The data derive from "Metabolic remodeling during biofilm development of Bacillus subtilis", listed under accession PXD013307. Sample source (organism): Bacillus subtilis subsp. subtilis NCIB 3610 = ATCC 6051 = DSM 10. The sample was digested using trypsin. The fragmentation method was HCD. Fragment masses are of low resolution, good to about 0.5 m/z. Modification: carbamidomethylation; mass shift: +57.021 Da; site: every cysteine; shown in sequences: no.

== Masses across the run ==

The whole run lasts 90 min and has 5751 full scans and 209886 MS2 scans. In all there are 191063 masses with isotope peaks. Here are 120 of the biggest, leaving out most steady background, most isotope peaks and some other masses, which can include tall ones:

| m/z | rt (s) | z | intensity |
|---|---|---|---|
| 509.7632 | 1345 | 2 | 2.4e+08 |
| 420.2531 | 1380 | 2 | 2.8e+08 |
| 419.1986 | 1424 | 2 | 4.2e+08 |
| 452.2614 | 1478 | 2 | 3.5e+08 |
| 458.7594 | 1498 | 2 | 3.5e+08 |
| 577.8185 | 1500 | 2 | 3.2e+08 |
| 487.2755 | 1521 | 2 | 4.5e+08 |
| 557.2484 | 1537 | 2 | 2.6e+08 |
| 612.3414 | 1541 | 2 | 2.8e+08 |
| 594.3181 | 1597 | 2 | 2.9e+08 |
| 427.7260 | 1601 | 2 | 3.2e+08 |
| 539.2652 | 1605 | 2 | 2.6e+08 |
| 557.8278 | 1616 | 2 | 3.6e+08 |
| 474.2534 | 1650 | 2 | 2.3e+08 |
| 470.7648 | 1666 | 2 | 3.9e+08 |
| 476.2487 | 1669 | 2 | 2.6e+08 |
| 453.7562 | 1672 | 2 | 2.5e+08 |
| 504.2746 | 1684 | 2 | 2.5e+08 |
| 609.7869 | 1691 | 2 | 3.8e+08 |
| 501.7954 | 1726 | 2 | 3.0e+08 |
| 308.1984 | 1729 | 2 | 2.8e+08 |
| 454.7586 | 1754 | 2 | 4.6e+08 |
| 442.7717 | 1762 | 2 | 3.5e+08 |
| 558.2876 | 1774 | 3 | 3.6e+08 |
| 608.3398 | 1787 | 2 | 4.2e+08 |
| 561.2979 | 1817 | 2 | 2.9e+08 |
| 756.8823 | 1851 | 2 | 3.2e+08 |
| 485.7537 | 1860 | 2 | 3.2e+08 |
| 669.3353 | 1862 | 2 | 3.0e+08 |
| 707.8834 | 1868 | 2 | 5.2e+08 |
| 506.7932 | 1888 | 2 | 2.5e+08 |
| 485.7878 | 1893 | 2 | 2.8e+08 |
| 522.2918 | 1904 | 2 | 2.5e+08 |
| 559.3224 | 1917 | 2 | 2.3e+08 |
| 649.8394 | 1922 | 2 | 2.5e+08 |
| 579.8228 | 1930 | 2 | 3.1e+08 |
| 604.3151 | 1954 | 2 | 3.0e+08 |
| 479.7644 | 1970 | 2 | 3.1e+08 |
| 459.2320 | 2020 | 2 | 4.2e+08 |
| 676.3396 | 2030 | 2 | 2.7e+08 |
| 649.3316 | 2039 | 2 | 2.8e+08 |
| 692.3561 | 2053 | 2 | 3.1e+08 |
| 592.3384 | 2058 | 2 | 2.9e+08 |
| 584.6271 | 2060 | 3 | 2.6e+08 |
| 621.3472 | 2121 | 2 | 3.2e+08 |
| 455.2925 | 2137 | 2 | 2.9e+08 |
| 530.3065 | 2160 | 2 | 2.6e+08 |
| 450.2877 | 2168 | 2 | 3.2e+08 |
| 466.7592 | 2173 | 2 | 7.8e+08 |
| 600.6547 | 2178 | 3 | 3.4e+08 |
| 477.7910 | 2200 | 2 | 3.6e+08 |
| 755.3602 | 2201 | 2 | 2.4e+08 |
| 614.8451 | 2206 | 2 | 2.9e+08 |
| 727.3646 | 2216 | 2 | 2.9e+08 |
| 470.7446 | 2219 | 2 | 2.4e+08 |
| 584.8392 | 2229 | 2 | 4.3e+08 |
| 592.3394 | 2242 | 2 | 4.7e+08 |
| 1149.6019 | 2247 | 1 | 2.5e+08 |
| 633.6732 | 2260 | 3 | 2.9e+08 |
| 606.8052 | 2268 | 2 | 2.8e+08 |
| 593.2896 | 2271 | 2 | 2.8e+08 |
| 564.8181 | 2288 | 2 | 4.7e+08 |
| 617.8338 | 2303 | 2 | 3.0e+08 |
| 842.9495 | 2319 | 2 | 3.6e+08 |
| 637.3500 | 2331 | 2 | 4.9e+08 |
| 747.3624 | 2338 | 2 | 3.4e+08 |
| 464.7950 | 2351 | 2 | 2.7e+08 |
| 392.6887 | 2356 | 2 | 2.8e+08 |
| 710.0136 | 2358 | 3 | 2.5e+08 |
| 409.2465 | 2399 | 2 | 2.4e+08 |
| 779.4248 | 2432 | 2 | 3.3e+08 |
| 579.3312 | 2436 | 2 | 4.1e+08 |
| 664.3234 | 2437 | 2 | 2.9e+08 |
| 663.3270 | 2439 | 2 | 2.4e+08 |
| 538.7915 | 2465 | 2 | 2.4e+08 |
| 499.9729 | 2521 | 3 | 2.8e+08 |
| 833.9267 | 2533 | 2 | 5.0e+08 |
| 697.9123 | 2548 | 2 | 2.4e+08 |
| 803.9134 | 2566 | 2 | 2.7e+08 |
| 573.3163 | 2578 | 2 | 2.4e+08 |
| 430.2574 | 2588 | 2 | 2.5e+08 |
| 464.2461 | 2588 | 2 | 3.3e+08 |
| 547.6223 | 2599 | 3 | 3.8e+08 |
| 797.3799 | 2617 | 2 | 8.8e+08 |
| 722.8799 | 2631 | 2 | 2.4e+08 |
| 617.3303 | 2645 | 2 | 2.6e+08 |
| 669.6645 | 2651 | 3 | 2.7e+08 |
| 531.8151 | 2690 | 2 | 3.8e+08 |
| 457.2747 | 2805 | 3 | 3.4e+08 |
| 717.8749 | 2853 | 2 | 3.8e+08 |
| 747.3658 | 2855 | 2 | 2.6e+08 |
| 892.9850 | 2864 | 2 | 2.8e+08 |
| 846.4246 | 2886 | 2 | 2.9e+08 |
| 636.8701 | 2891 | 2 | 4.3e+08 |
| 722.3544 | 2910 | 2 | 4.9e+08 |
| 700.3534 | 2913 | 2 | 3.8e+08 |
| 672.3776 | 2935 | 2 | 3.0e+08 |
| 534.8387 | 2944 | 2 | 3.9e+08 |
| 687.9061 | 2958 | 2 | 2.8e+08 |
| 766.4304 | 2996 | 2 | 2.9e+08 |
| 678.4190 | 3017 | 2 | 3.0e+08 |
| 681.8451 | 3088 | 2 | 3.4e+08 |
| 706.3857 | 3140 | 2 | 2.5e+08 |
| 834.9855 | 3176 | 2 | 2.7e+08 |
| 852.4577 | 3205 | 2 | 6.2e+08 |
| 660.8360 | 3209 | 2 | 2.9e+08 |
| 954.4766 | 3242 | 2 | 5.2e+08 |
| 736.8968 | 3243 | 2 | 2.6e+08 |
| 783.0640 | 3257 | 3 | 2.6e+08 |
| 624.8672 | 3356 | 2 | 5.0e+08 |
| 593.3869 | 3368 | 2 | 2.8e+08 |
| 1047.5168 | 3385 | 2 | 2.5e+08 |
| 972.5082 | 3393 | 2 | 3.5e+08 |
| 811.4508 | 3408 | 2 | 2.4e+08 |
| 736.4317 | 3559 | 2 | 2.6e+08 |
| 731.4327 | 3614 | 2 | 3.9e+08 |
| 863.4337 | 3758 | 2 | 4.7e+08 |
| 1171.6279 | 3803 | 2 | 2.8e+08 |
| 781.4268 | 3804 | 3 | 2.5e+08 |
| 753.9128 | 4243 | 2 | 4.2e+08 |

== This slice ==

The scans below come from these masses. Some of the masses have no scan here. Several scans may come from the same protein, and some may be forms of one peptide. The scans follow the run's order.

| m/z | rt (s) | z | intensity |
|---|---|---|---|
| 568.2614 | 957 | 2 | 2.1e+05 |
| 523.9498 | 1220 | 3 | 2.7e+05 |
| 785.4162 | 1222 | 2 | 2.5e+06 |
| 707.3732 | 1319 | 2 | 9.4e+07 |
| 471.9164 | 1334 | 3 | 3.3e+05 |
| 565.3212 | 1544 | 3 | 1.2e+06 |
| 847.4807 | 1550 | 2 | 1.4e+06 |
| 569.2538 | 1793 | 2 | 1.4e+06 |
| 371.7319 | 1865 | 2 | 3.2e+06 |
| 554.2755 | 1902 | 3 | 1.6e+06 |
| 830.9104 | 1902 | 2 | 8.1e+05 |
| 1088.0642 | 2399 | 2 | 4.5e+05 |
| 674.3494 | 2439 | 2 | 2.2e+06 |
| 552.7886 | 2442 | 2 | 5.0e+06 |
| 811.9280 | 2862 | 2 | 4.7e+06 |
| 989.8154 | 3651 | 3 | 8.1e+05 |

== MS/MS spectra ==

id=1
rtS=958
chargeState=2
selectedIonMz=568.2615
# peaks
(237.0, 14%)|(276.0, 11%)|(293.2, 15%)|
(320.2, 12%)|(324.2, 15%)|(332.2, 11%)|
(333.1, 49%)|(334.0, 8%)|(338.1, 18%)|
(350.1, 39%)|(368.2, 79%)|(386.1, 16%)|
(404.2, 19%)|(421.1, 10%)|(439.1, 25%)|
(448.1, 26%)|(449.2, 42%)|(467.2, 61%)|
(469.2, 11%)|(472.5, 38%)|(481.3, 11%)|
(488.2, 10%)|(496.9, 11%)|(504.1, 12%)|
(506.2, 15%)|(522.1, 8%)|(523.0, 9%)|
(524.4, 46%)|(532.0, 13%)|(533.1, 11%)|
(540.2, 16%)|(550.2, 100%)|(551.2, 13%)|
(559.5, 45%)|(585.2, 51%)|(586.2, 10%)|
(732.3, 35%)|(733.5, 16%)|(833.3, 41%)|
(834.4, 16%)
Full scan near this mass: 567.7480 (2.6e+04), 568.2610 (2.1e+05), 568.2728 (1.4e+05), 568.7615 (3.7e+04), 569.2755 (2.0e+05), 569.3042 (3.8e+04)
Fragment assignments: 276.0: y2 +TR; 333.1: y3 +G; 448.1: y4 +D; 585.2: y5 +H; 293.2: y5(2+); 732.3: y6 +F; 833.3: y7 +T; 404.2: b4; 386.1: b4-H2O; 481.3: y8(2+) or b9(2+); 559.5: precursor-H2O(2+); 586.2: y5+i; 733.5: y6+i; 834.4: y7+i
Interpretation: SSQTFHDGTR, very strong, 99%
Protein: N-formyl-4-amino-5-aminomethyl-2-methylpyrimidine deformylase (ylmB, O31724)

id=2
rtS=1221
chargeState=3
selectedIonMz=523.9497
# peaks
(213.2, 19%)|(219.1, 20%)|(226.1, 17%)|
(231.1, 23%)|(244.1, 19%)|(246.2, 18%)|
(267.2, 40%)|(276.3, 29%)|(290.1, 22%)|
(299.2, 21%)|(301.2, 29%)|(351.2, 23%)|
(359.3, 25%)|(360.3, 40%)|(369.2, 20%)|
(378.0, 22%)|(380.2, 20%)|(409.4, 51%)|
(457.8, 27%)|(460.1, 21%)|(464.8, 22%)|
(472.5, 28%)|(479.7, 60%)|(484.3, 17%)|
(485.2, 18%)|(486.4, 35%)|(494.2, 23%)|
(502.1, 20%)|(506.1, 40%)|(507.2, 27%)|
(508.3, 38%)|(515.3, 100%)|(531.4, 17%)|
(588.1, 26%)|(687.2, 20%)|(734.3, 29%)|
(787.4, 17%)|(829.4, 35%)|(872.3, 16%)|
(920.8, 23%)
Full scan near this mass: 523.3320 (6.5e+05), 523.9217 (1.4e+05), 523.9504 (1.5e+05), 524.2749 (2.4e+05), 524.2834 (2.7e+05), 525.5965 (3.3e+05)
Fragment assignments: 244.1: y2 +PK; 734.3: y8; 351.2: b3 +RGH; 276.3: b5(2+) +VT; 369.2: b7(2+) +VS; 226.1: y2-H2O or b4(2+)
Interpretation: RGHVTVSVSTSGASPK, strong, 90%
Protein: Precorrin-2 dehydrogenase (sirC, O34813)

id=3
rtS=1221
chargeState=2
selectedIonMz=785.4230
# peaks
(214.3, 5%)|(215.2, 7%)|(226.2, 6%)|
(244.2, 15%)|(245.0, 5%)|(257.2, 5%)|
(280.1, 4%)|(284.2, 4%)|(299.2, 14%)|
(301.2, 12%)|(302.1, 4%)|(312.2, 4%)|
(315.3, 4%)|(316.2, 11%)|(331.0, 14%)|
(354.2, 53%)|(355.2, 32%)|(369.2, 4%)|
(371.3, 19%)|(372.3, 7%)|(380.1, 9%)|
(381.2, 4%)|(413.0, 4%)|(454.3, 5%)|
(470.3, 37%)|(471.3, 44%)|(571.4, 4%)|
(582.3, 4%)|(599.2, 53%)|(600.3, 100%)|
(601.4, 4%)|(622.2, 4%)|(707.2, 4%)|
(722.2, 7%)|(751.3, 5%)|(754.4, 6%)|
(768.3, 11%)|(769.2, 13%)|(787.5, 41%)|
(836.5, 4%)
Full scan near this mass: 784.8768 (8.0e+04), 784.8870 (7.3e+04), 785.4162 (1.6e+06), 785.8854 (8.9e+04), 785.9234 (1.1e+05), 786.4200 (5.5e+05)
Fragment assignments: 244.2: y2 +PK; 331.0: y3 +S; 214.3: b2 +RG; 836.5: b8; 226.2: y2-H2O; 622.2: a6
Interpretation: RGHVTVSVSTSGASPK, strong, 90%
Protein: Precorrin-2 dehydrogenase (sirC, O34813)

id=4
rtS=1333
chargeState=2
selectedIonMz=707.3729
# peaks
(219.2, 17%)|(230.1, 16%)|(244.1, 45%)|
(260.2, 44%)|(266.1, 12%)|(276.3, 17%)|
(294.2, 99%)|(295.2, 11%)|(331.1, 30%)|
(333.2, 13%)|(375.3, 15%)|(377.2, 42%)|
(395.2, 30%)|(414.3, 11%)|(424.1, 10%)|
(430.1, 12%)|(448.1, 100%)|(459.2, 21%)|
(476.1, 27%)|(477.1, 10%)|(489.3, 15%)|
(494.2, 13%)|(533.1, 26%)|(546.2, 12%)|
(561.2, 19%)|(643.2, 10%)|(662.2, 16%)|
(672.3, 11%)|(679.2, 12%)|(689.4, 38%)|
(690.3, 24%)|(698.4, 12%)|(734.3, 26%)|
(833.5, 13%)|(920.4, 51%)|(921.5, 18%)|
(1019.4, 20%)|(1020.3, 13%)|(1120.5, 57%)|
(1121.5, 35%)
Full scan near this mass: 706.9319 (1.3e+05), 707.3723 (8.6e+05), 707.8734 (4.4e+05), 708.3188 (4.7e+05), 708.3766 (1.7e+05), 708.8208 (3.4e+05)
Fragment assignments: 244.1: y2 +PK; 331.1: y3 +S; 459.2: y5 +GA; 546.2: y6 +S; 734.3: y8 +ST; 833.5: y9 +V; 920.4: y10 +S; 1019.4: y11 +V; 1120.5: y12 +T; 294.2: b3 +GHV; 395.2: b4 +T; 494.2: b5 +V; 377.2: b4-H2O; 476.1: b5-H2O; 266.1: a3; 698.4: precursor-H2O(2+); 477.1: b5-H2O+i; 921.5: y10+i; 1020.3: y11+i; 1121.5: y12+i
Interpretation: GHVTVSVSTSGASPK, very strong, 99%
Protein: Precorrin-2 dehydrogenase (sirC, O34813)

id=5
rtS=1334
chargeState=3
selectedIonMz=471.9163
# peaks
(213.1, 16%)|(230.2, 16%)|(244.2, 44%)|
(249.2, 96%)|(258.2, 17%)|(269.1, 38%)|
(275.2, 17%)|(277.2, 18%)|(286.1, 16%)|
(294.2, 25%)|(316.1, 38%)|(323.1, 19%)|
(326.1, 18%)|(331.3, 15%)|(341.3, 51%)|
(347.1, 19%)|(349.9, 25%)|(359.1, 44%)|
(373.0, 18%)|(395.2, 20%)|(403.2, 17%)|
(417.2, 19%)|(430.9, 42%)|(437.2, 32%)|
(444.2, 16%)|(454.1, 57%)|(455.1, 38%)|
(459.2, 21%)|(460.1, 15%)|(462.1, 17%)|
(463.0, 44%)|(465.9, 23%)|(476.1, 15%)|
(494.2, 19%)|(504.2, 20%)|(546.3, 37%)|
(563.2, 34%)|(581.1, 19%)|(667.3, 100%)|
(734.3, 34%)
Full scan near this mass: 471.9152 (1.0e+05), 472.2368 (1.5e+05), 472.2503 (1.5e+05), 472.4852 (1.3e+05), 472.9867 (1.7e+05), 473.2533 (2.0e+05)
The same neutral mass as scan 4, at another charge and at about the same time. The peaks in common include scan 4's b3, b4, b5, y2, y3, y5, y6 and y8.
Fragment assignments: 244.2: y2 +PK; 331.3: y3 +S; 459.2: y5 +GA; 230.2: y5(2+); 546.3: y6 +S; 734.3: y8 +ST; 417.2: y9(2+) +V; 294.2: b3 +GHV; 395.2: b4 +T; 494.2: b5 +V; 581.1: b6 +S; 476.1: b5-H2O; 465.9: precursor-H2O(3+)
Interpretation: GHVTVSVSTSGASPK, very strong, 99%
Protein: Precorrin-2 dehydrogenase (sirC, O34813)

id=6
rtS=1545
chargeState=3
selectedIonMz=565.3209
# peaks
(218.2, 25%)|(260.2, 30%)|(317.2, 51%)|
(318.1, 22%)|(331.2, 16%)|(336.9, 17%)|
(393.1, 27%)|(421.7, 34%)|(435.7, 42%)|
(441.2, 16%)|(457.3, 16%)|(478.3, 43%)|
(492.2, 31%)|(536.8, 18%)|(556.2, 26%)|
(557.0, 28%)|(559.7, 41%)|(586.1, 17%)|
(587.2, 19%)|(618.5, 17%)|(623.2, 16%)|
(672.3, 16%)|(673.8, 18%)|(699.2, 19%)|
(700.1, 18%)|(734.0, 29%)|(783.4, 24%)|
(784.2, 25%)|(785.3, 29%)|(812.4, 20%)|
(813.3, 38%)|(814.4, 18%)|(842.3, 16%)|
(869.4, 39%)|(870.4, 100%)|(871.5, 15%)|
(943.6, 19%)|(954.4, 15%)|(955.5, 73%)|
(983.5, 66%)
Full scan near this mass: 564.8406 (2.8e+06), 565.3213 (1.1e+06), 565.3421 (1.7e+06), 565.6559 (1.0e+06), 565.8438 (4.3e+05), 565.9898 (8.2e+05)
Fragment assignments: 218.2: y2 +AK; 331.2: y3 +L; 943.6: y8; 536.8: y9(2+) +K; 734.0: y12(2+) +EEH; 783.4: y13(2+) +V; 623.2: b5; 618.5: b10(2+); 559.7: precursor-H2O(3+)
Interpretation: KVEEHKEELIQLAK, very strong, 99%
Protein: N-formyl-4-amino-5-aminomethyl-2-methylpyrimidine deformylase (ylmB, O31724)

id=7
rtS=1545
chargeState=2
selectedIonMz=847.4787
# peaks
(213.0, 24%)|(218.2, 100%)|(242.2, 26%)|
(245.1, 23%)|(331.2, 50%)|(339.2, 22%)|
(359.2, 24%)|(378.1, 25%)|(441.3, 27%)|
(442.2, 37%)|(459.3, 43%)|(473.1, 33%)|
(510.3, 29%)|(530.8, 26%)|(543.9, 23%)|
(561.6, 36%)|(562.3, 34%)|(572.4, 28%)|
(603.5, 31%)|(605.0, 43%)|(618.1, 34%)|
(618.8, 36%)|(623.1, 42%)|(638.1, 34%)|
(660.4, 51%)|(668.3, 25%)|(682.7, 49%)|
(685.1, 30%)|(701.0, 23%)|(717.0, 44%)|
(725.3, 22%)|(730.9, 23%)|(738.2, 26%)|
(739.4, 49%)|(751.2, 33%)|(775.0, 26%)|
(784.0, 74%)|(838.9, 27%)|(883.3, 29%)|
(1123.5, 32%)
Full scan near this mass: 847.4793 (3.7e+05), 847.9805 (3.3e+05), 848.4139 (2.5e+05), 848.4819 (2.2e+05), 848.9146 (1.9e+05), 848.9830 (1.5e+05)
The same neutral mass as scan 6, at another charge and at about the same time. Recurring here: that scan's b5, y2 and y3.
Fragment assignments: 218.2: y2 +AK; 331.2: y3 +L; 459.3: y4 +Q; 572.4: y5 +I; 605.0: y10(2+); 623.1: b5; 751.2: b6 +K; 441.3: y4-H2O; 668.3: y6-NH3; 339.2: b3-H2O
Interpretation: KVEEHKEELIQLAK, very strong, 99%
Protein: N-formyl-4-amino-5-aminomethyl-2-methylpyrimidine deformylase (ylmB, O31724)

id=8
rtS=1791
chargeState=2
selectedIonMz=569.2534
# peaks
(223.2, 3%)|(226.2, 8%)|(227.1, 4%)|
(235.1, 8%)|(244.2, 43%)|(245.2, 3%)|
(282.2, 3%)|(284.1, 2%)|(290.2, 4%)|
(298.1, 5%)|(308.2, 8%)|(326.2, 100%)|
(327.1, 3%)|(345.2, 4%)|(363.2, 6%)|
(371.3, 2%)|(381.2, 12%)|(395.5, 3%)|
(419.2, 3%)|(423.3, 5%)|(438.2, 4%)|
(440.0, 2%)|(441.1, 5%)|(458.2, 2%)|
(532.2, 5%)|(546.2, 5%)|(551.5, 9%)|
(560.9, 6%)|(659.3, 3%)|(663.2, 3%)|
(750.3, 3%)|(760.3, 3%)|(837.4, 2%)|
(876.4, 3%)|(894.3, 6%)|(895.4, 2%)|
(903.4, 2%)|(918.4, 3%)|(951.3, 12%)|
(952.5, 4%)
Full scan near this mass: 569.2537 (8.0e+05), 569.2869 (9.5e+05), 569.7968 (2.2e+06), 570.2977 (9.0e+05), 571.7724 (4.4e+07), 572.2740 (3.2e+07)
Fragment assignments: 290.2: y2 +DR; 532.2: y4 +IE; 663.2: y5 +M; 750.3: y6 +S; 837.4: y7 +S; 894.3: y8 +G; 951.3: y9 +G; 244.2: b2 +WG; 876.4: y8-H2O; 226.2: b2-H2O; 895.4: y8+i; 952.5: y9+i
Interpretation: WGGSSMIEDR, very strong, 99%
Protein: N-formyl-4-amino-5-aminomethyl-2-methylpyrimidine deformylase (ylmB, O31724)

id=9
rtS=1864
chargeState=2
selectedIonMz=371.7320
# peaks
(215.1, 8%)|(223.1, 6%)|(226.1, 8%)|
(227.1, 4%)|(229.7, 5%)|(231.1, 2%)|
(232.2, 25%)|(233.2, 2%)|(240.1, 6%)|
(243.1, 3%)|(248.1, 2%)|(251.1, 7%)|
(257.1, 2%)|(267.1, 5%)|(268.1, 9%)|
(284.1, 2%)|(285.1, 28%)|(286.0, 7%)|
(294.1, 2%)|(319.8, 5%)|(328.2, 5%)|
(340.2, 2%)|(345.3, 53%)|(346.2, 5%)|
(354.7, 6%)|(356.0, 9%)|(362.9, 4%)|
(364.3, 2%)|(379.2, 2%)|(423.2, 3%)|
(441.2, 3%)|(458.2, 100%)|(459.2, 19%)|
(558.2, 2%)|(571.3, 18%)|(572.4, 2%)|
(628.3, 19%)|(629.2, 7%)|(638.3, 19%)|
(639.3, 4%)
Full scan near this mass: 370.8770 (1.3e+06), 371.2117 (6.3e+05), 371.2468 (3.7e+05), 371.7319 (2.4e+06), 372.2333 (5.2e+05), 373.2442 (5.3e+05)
Fragment assignments: 232.2: y2 +GR; 345.3: y3 +I; 458.2: y4 +L; 571.3: y5 +L; 628.3: y6 +G; 285.1: b3 +NGL; 215.1: y2-NH3; 328.2: y3-NH3; 441.2: y4-NH3; 267.1: b3-H2O; 268.1: b3-NH3; 257.1: a3; 459.2: y4+i; 572.4: y5+i; 629.2: y6+i
Interpretation: NGLLIGR, very strong, 99%
Protein: N-formyl-4-amino-5-aminomethyl-2-methylpyrimidine deformylase (ylmB, O31724)

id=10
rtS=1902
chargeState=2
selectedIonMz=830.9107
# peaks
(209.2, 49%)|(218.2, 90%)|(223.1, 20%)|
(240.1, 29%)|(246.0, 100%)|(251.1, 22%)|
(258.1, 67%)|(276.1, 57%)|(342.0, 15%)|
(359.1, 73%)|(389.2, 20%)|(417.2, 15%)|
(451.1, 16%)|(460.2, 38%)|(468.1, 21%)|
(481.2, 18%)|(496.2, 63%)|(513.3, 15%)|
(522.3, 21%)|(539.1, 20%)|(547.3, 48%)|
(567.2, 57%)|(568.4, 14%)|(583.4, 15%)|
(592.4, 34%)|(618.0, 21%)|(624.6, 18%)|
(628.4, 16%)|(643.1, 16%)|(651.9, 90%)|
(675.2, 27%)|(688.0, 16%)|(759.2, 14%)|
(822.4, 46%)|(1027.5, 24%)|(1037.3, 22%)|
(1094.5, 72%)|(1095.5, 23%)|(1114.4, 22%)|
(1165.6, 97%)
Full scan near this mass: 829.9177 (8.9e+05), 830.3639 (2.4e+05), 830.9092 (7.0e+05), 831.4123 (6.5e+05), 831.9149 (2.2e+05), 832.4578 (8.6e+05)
Fragment assignments: 276.1: y2 +EK; 389.2: y3 +I; 460.2: y4 +A; 547.3: y5 +S; 675.2: y7 +GA; 822.4: y8 +F; 1037.3: y11 +GGT; 1094.5: y12 +G; 1165.6: y13 +A; 583.4: y13(2+); 651.9: y14(2+) +H; 246.0: b2 +NM; 359.1: b3 +I; 496.2: b4 +H; 567.2: b5 +A; 522.3: b11(2+); 1114.4: b12 +A; 342.0: b3-NH3; 468.1: a4; 568.4: b5+i; 1095.5: y12+i
Interpretation: NMIHAGGGTFGASAIEK, very strong, 99%
Protein: N-formyl-4-amino-5-aminomethyl-2-methylpyrimidine deformylase (ylmB, O31724)

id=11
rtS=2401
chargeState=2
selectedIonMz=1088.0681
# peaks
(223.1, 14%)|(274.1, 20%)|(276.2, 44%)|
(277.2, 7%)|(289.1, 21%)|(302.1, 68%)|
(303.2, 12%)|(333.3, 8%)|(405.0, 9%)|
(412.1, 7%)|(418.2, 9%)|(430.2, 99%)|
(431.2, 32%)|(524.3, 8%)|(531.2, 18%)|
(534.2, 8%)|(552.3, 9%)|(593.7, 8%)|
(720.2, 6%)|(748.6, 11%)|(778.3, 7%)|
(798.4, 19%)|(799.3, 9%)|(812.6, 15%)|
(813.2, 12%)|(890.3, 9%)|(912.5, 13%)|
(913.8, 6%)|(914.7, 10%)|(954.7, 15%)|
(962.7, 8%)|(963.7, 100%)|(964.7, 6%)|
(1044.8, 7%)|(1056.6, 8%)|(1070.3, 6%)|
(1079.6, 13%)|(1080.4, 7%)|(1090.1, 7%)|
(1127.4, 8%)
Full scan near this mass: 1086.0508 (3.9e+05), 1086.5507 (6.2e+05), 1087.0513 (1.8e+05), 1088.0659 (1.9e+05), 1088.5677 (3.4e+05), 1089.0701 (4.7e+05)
Fragment assignments: 289.1: y3 +GGR; 418.2: y4 +E; 531.2: y5 +I; 798.4: y8 +PAV; 912.5: y9 +N; 748.6: y15(2+); 812.6: y16(2+) +K; 914.7: y18(2+) +GF; 1044.8: y20(2+) +YP; 405.0: b4; 552.3: b5 +F; 534.2: b5-H2O; 223.1: a2; 524.3: a5; 799.3: y8+i
Interpretation: SYPGFKPGTNTINPAVIEGGR, very strong, 99%
Protein: N-formyl-4-amino-5-aminomethyl-2-methylpyrimidine deformylase (ylmB, O31724)

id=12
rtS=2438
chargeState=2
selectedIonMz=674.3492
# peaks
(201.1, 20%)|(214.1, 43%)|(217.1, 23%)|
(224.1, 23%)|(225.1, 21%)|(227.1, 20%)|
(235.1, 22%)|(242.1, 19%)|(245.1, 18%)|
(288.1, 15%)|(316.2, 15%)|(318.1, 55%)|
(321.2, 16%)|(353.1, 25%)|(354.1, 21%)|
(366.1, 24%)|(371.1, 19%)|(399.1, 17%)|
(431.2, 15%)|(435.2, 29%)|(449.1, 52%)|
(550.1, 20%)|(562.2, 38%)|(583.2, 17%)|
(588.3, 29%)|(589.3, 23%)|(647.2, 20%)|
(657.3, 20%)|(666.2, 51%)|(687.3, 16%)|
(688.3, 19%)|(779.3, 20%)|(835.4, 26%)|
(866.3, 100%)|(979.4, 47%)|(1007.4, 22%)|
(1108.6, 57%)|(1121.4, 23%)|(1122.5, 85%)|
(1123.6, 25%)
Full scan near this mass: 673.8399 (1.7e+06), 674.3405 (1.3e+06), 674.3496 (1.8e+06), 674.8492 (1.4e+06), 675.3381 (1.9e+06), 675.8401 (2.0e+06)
Fragment assignments: 588.3: y5; 687.3: y6 +V; 1121.4: y10; 227.1: b2 +LI; 399.1: b4 +DG; 371.1: a4 or y3-NH3; 666.2: precursor-NH3(2+)
Interpretation: LIDGDFVAEVNR, strong, 90%
Protein: Precorrin-2 dehydrogenase (sirC, O34813)

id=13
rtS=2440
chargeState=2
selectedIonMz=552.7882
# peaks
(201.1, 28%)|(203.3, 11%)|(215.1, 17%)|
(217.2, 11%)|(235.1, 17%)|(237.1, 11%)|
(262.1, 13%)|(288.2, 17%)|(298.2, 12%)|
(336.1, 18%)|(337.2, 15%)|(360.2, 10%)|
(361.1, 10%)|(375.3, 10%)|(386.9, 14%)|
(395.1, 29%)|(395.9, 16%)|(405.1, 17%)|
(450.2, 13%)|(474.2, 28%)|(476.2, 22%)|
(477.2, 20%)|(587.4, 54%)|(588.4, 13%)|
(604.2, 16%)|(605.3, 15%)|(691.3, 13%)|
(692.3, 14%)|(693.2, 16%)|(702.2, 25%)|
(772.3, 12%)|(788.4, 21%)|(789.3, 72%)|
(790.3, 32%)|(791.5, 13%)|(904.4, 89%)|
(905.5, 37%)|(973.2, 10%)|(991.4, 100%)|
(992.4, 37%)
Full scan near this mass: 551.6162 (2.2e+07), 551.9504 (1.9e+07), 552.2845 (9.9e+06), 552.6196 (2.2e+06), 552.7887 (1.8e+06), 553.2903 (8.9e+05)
Fragment assignments: 288.2: y2 +LR; 474.2: y3 +W; 587.4: y4 +I; 702.2: y5 +D; 789.3: y6 +S; 904.4: y7 +D; 991.4: y8 +S; 201.1: b2 +LS; 772.3: y6-NH3; 298.2: b3-H2O; 588.4: y4+i; 790.3: y6+i; 905.5: y7+i; 992.4: y8+i
Interpretation: LSDSDIWLR, moderate, 65%; or LSDSDIWIR, very weak, 30%
The sequence fits with Ile and with Leu.
Protein: N-formyl-4-amino-5-aminomethyl-2-methylpyrimidine deformylase (ylmB, O31724)

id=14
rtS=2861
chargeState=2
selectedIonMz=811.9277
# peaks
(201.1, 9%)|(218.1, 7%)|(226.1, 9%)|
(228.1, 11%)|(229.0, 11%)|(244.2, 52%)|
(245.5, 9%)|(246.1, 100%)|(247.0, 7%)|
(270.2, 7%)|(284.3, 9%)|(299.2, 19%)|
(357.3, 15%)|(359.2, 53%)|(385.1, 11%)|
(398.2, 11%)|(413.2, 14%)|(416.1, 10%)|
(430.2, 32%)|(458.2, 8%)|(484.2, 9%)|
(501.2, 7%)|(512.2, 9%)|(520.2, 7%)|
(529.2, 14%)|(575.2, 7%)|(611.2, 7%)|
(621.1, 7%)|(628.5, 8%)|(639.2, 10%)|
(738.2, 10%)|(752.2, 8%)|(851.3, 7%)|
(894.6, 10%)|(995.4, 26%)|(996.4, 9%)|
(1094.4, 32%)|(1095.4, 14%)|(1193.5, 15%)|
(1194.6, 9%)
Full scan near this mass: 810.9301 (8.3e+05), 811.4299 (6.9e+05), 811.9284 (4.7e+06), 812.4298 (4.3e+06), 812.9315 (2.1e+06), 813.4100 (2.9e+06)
Fragment assignments: 244.2: y2 +PK; 357.3: y3 +I; 520.2: y4 +Y; 894.6: y8; 995.4: y9 +T; 1094.4: y10 +V; 1193.5: y11 +V; 246.1: b2 +MN; 359.2: b3 +I; 430.2: b4 +A; 529.2: b5 +V; 628.5: b6 +V; 226.1: y2-H2O; 228.1: b2-H2O; 229.0: b2-NH3; 413.2: b4-NH3; 512.2: b5-NH3; 611.2: b6-NH3; 218.1: a2; 501.2: a5; 996.4: y9+i; 1095.4: y10+i; 1194.6: y11+i
Interpretation: MNIAVVTDSTAYIPK, very strong, 99%
Protein: Protein DegV (degV, P32436)

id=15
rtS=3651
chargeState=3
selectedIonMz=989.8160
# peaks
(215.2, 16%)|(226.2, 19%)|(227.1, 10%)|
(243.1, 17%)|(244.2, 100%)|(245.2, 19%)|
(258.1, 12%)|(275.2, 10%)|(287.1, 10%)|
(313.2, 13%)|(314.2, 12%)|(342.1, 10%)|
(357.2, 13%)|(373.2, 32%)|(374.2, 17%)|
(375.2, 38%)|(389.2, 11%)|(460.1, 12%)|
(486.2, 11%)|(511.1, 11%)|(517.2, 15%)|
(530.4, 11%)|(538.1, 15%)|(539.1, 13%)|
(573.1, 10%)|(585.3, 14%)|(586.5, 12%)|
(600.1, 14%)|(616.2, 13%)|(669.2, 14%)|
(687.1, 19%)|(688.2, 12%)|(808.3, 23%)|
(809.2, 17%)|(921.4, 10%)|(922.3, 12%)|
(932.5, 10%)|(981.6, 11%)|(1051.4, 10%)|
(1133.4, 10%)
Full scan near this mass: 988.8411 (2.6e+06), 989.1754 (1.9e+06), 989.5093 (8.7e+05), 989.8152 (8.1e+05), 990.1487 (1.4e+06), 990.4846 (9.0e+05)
Fragment assignments: 244.2: y2 +PK; 375.2: y3 +M; 538.1: y4 +Y; 808.3: y7 +GNV; 921.4: y8 +L; 243.1: b2 +EI; 600.1: b6; 687.1: b7 +S; 357.2: y3-H2O; 511.1: b5-H2O; 669.2: b7-H2O; 215.2: a2
Interpretation: EIAQSASPFQLVNCVSDAELGNVYMPK, strong, 90%
Protein: Precorrin-2 dehydrogenase (sirC, O34813)

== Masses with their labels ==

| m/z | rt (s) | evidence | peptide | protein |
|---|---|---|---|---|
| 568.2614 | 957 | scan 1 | SSQTFHDGTR | ylmB |
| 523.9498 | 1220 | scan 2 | RGHVTVSVSTSGASPK | sirC |
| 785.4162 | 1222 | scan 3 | RGHVTVSVSTSGASPK | sirC |
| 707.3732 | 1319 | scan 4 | GHVTVSVSTSGASPK | sirC |
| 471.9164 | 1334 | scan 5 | GHVTVSVSTSGASPK | sirC |
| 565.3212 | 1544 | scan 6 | KVEEHKEELIQLAK | ylmB |
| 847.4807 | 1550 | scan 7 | KVEEHKEELIQLAK | ylmB |
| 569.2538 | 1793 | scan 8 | WGGSSMIEDR | ylmB |
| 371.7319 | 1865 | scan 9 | NGLLIGR | ylmB |
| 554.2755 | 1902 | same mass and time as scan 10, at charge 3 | NMIHAGGGTFGASAIEK | ylmB |
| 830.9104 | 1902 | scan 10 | NMIHAGGGTFGASAIEK | ylmB |
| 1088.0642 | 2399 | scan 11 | SYPGFKPGTNTINPAVIEGGR | ylmB |
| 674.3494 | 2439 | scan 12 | LIDGDFVAEVNR | sirC |
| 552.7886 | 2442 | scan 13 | LSDSDIWLR (I or L uncertain) | ylmB |
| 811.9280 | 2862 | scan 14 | MNIAVVTDSTAYIPK | degV |
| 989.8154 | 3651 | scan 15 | EIAQSASPFQLVNCVSDAELGNVYMPK | sirC |

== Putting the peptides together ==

- Scans 1, 6, 7, 8, 9, 10, 11 and 13: 7 peptides of N-formyl-4-amino-5-aminomethyl-2-methylpyrimidine deformylase (ylmB, O31724). These scans cover residues 11-24, 112-118, 201-210, 212-228, 248-268, 305-313 and 321-330 of its 426 residues.
- Scans 2, 3, 4, 5, 12 and 15: 4 peptides of Precorrin-2 dehydrogenase (sirC, O34813). These scans cover residues 86-112, 116-131 and 143-154 of its 162 residues.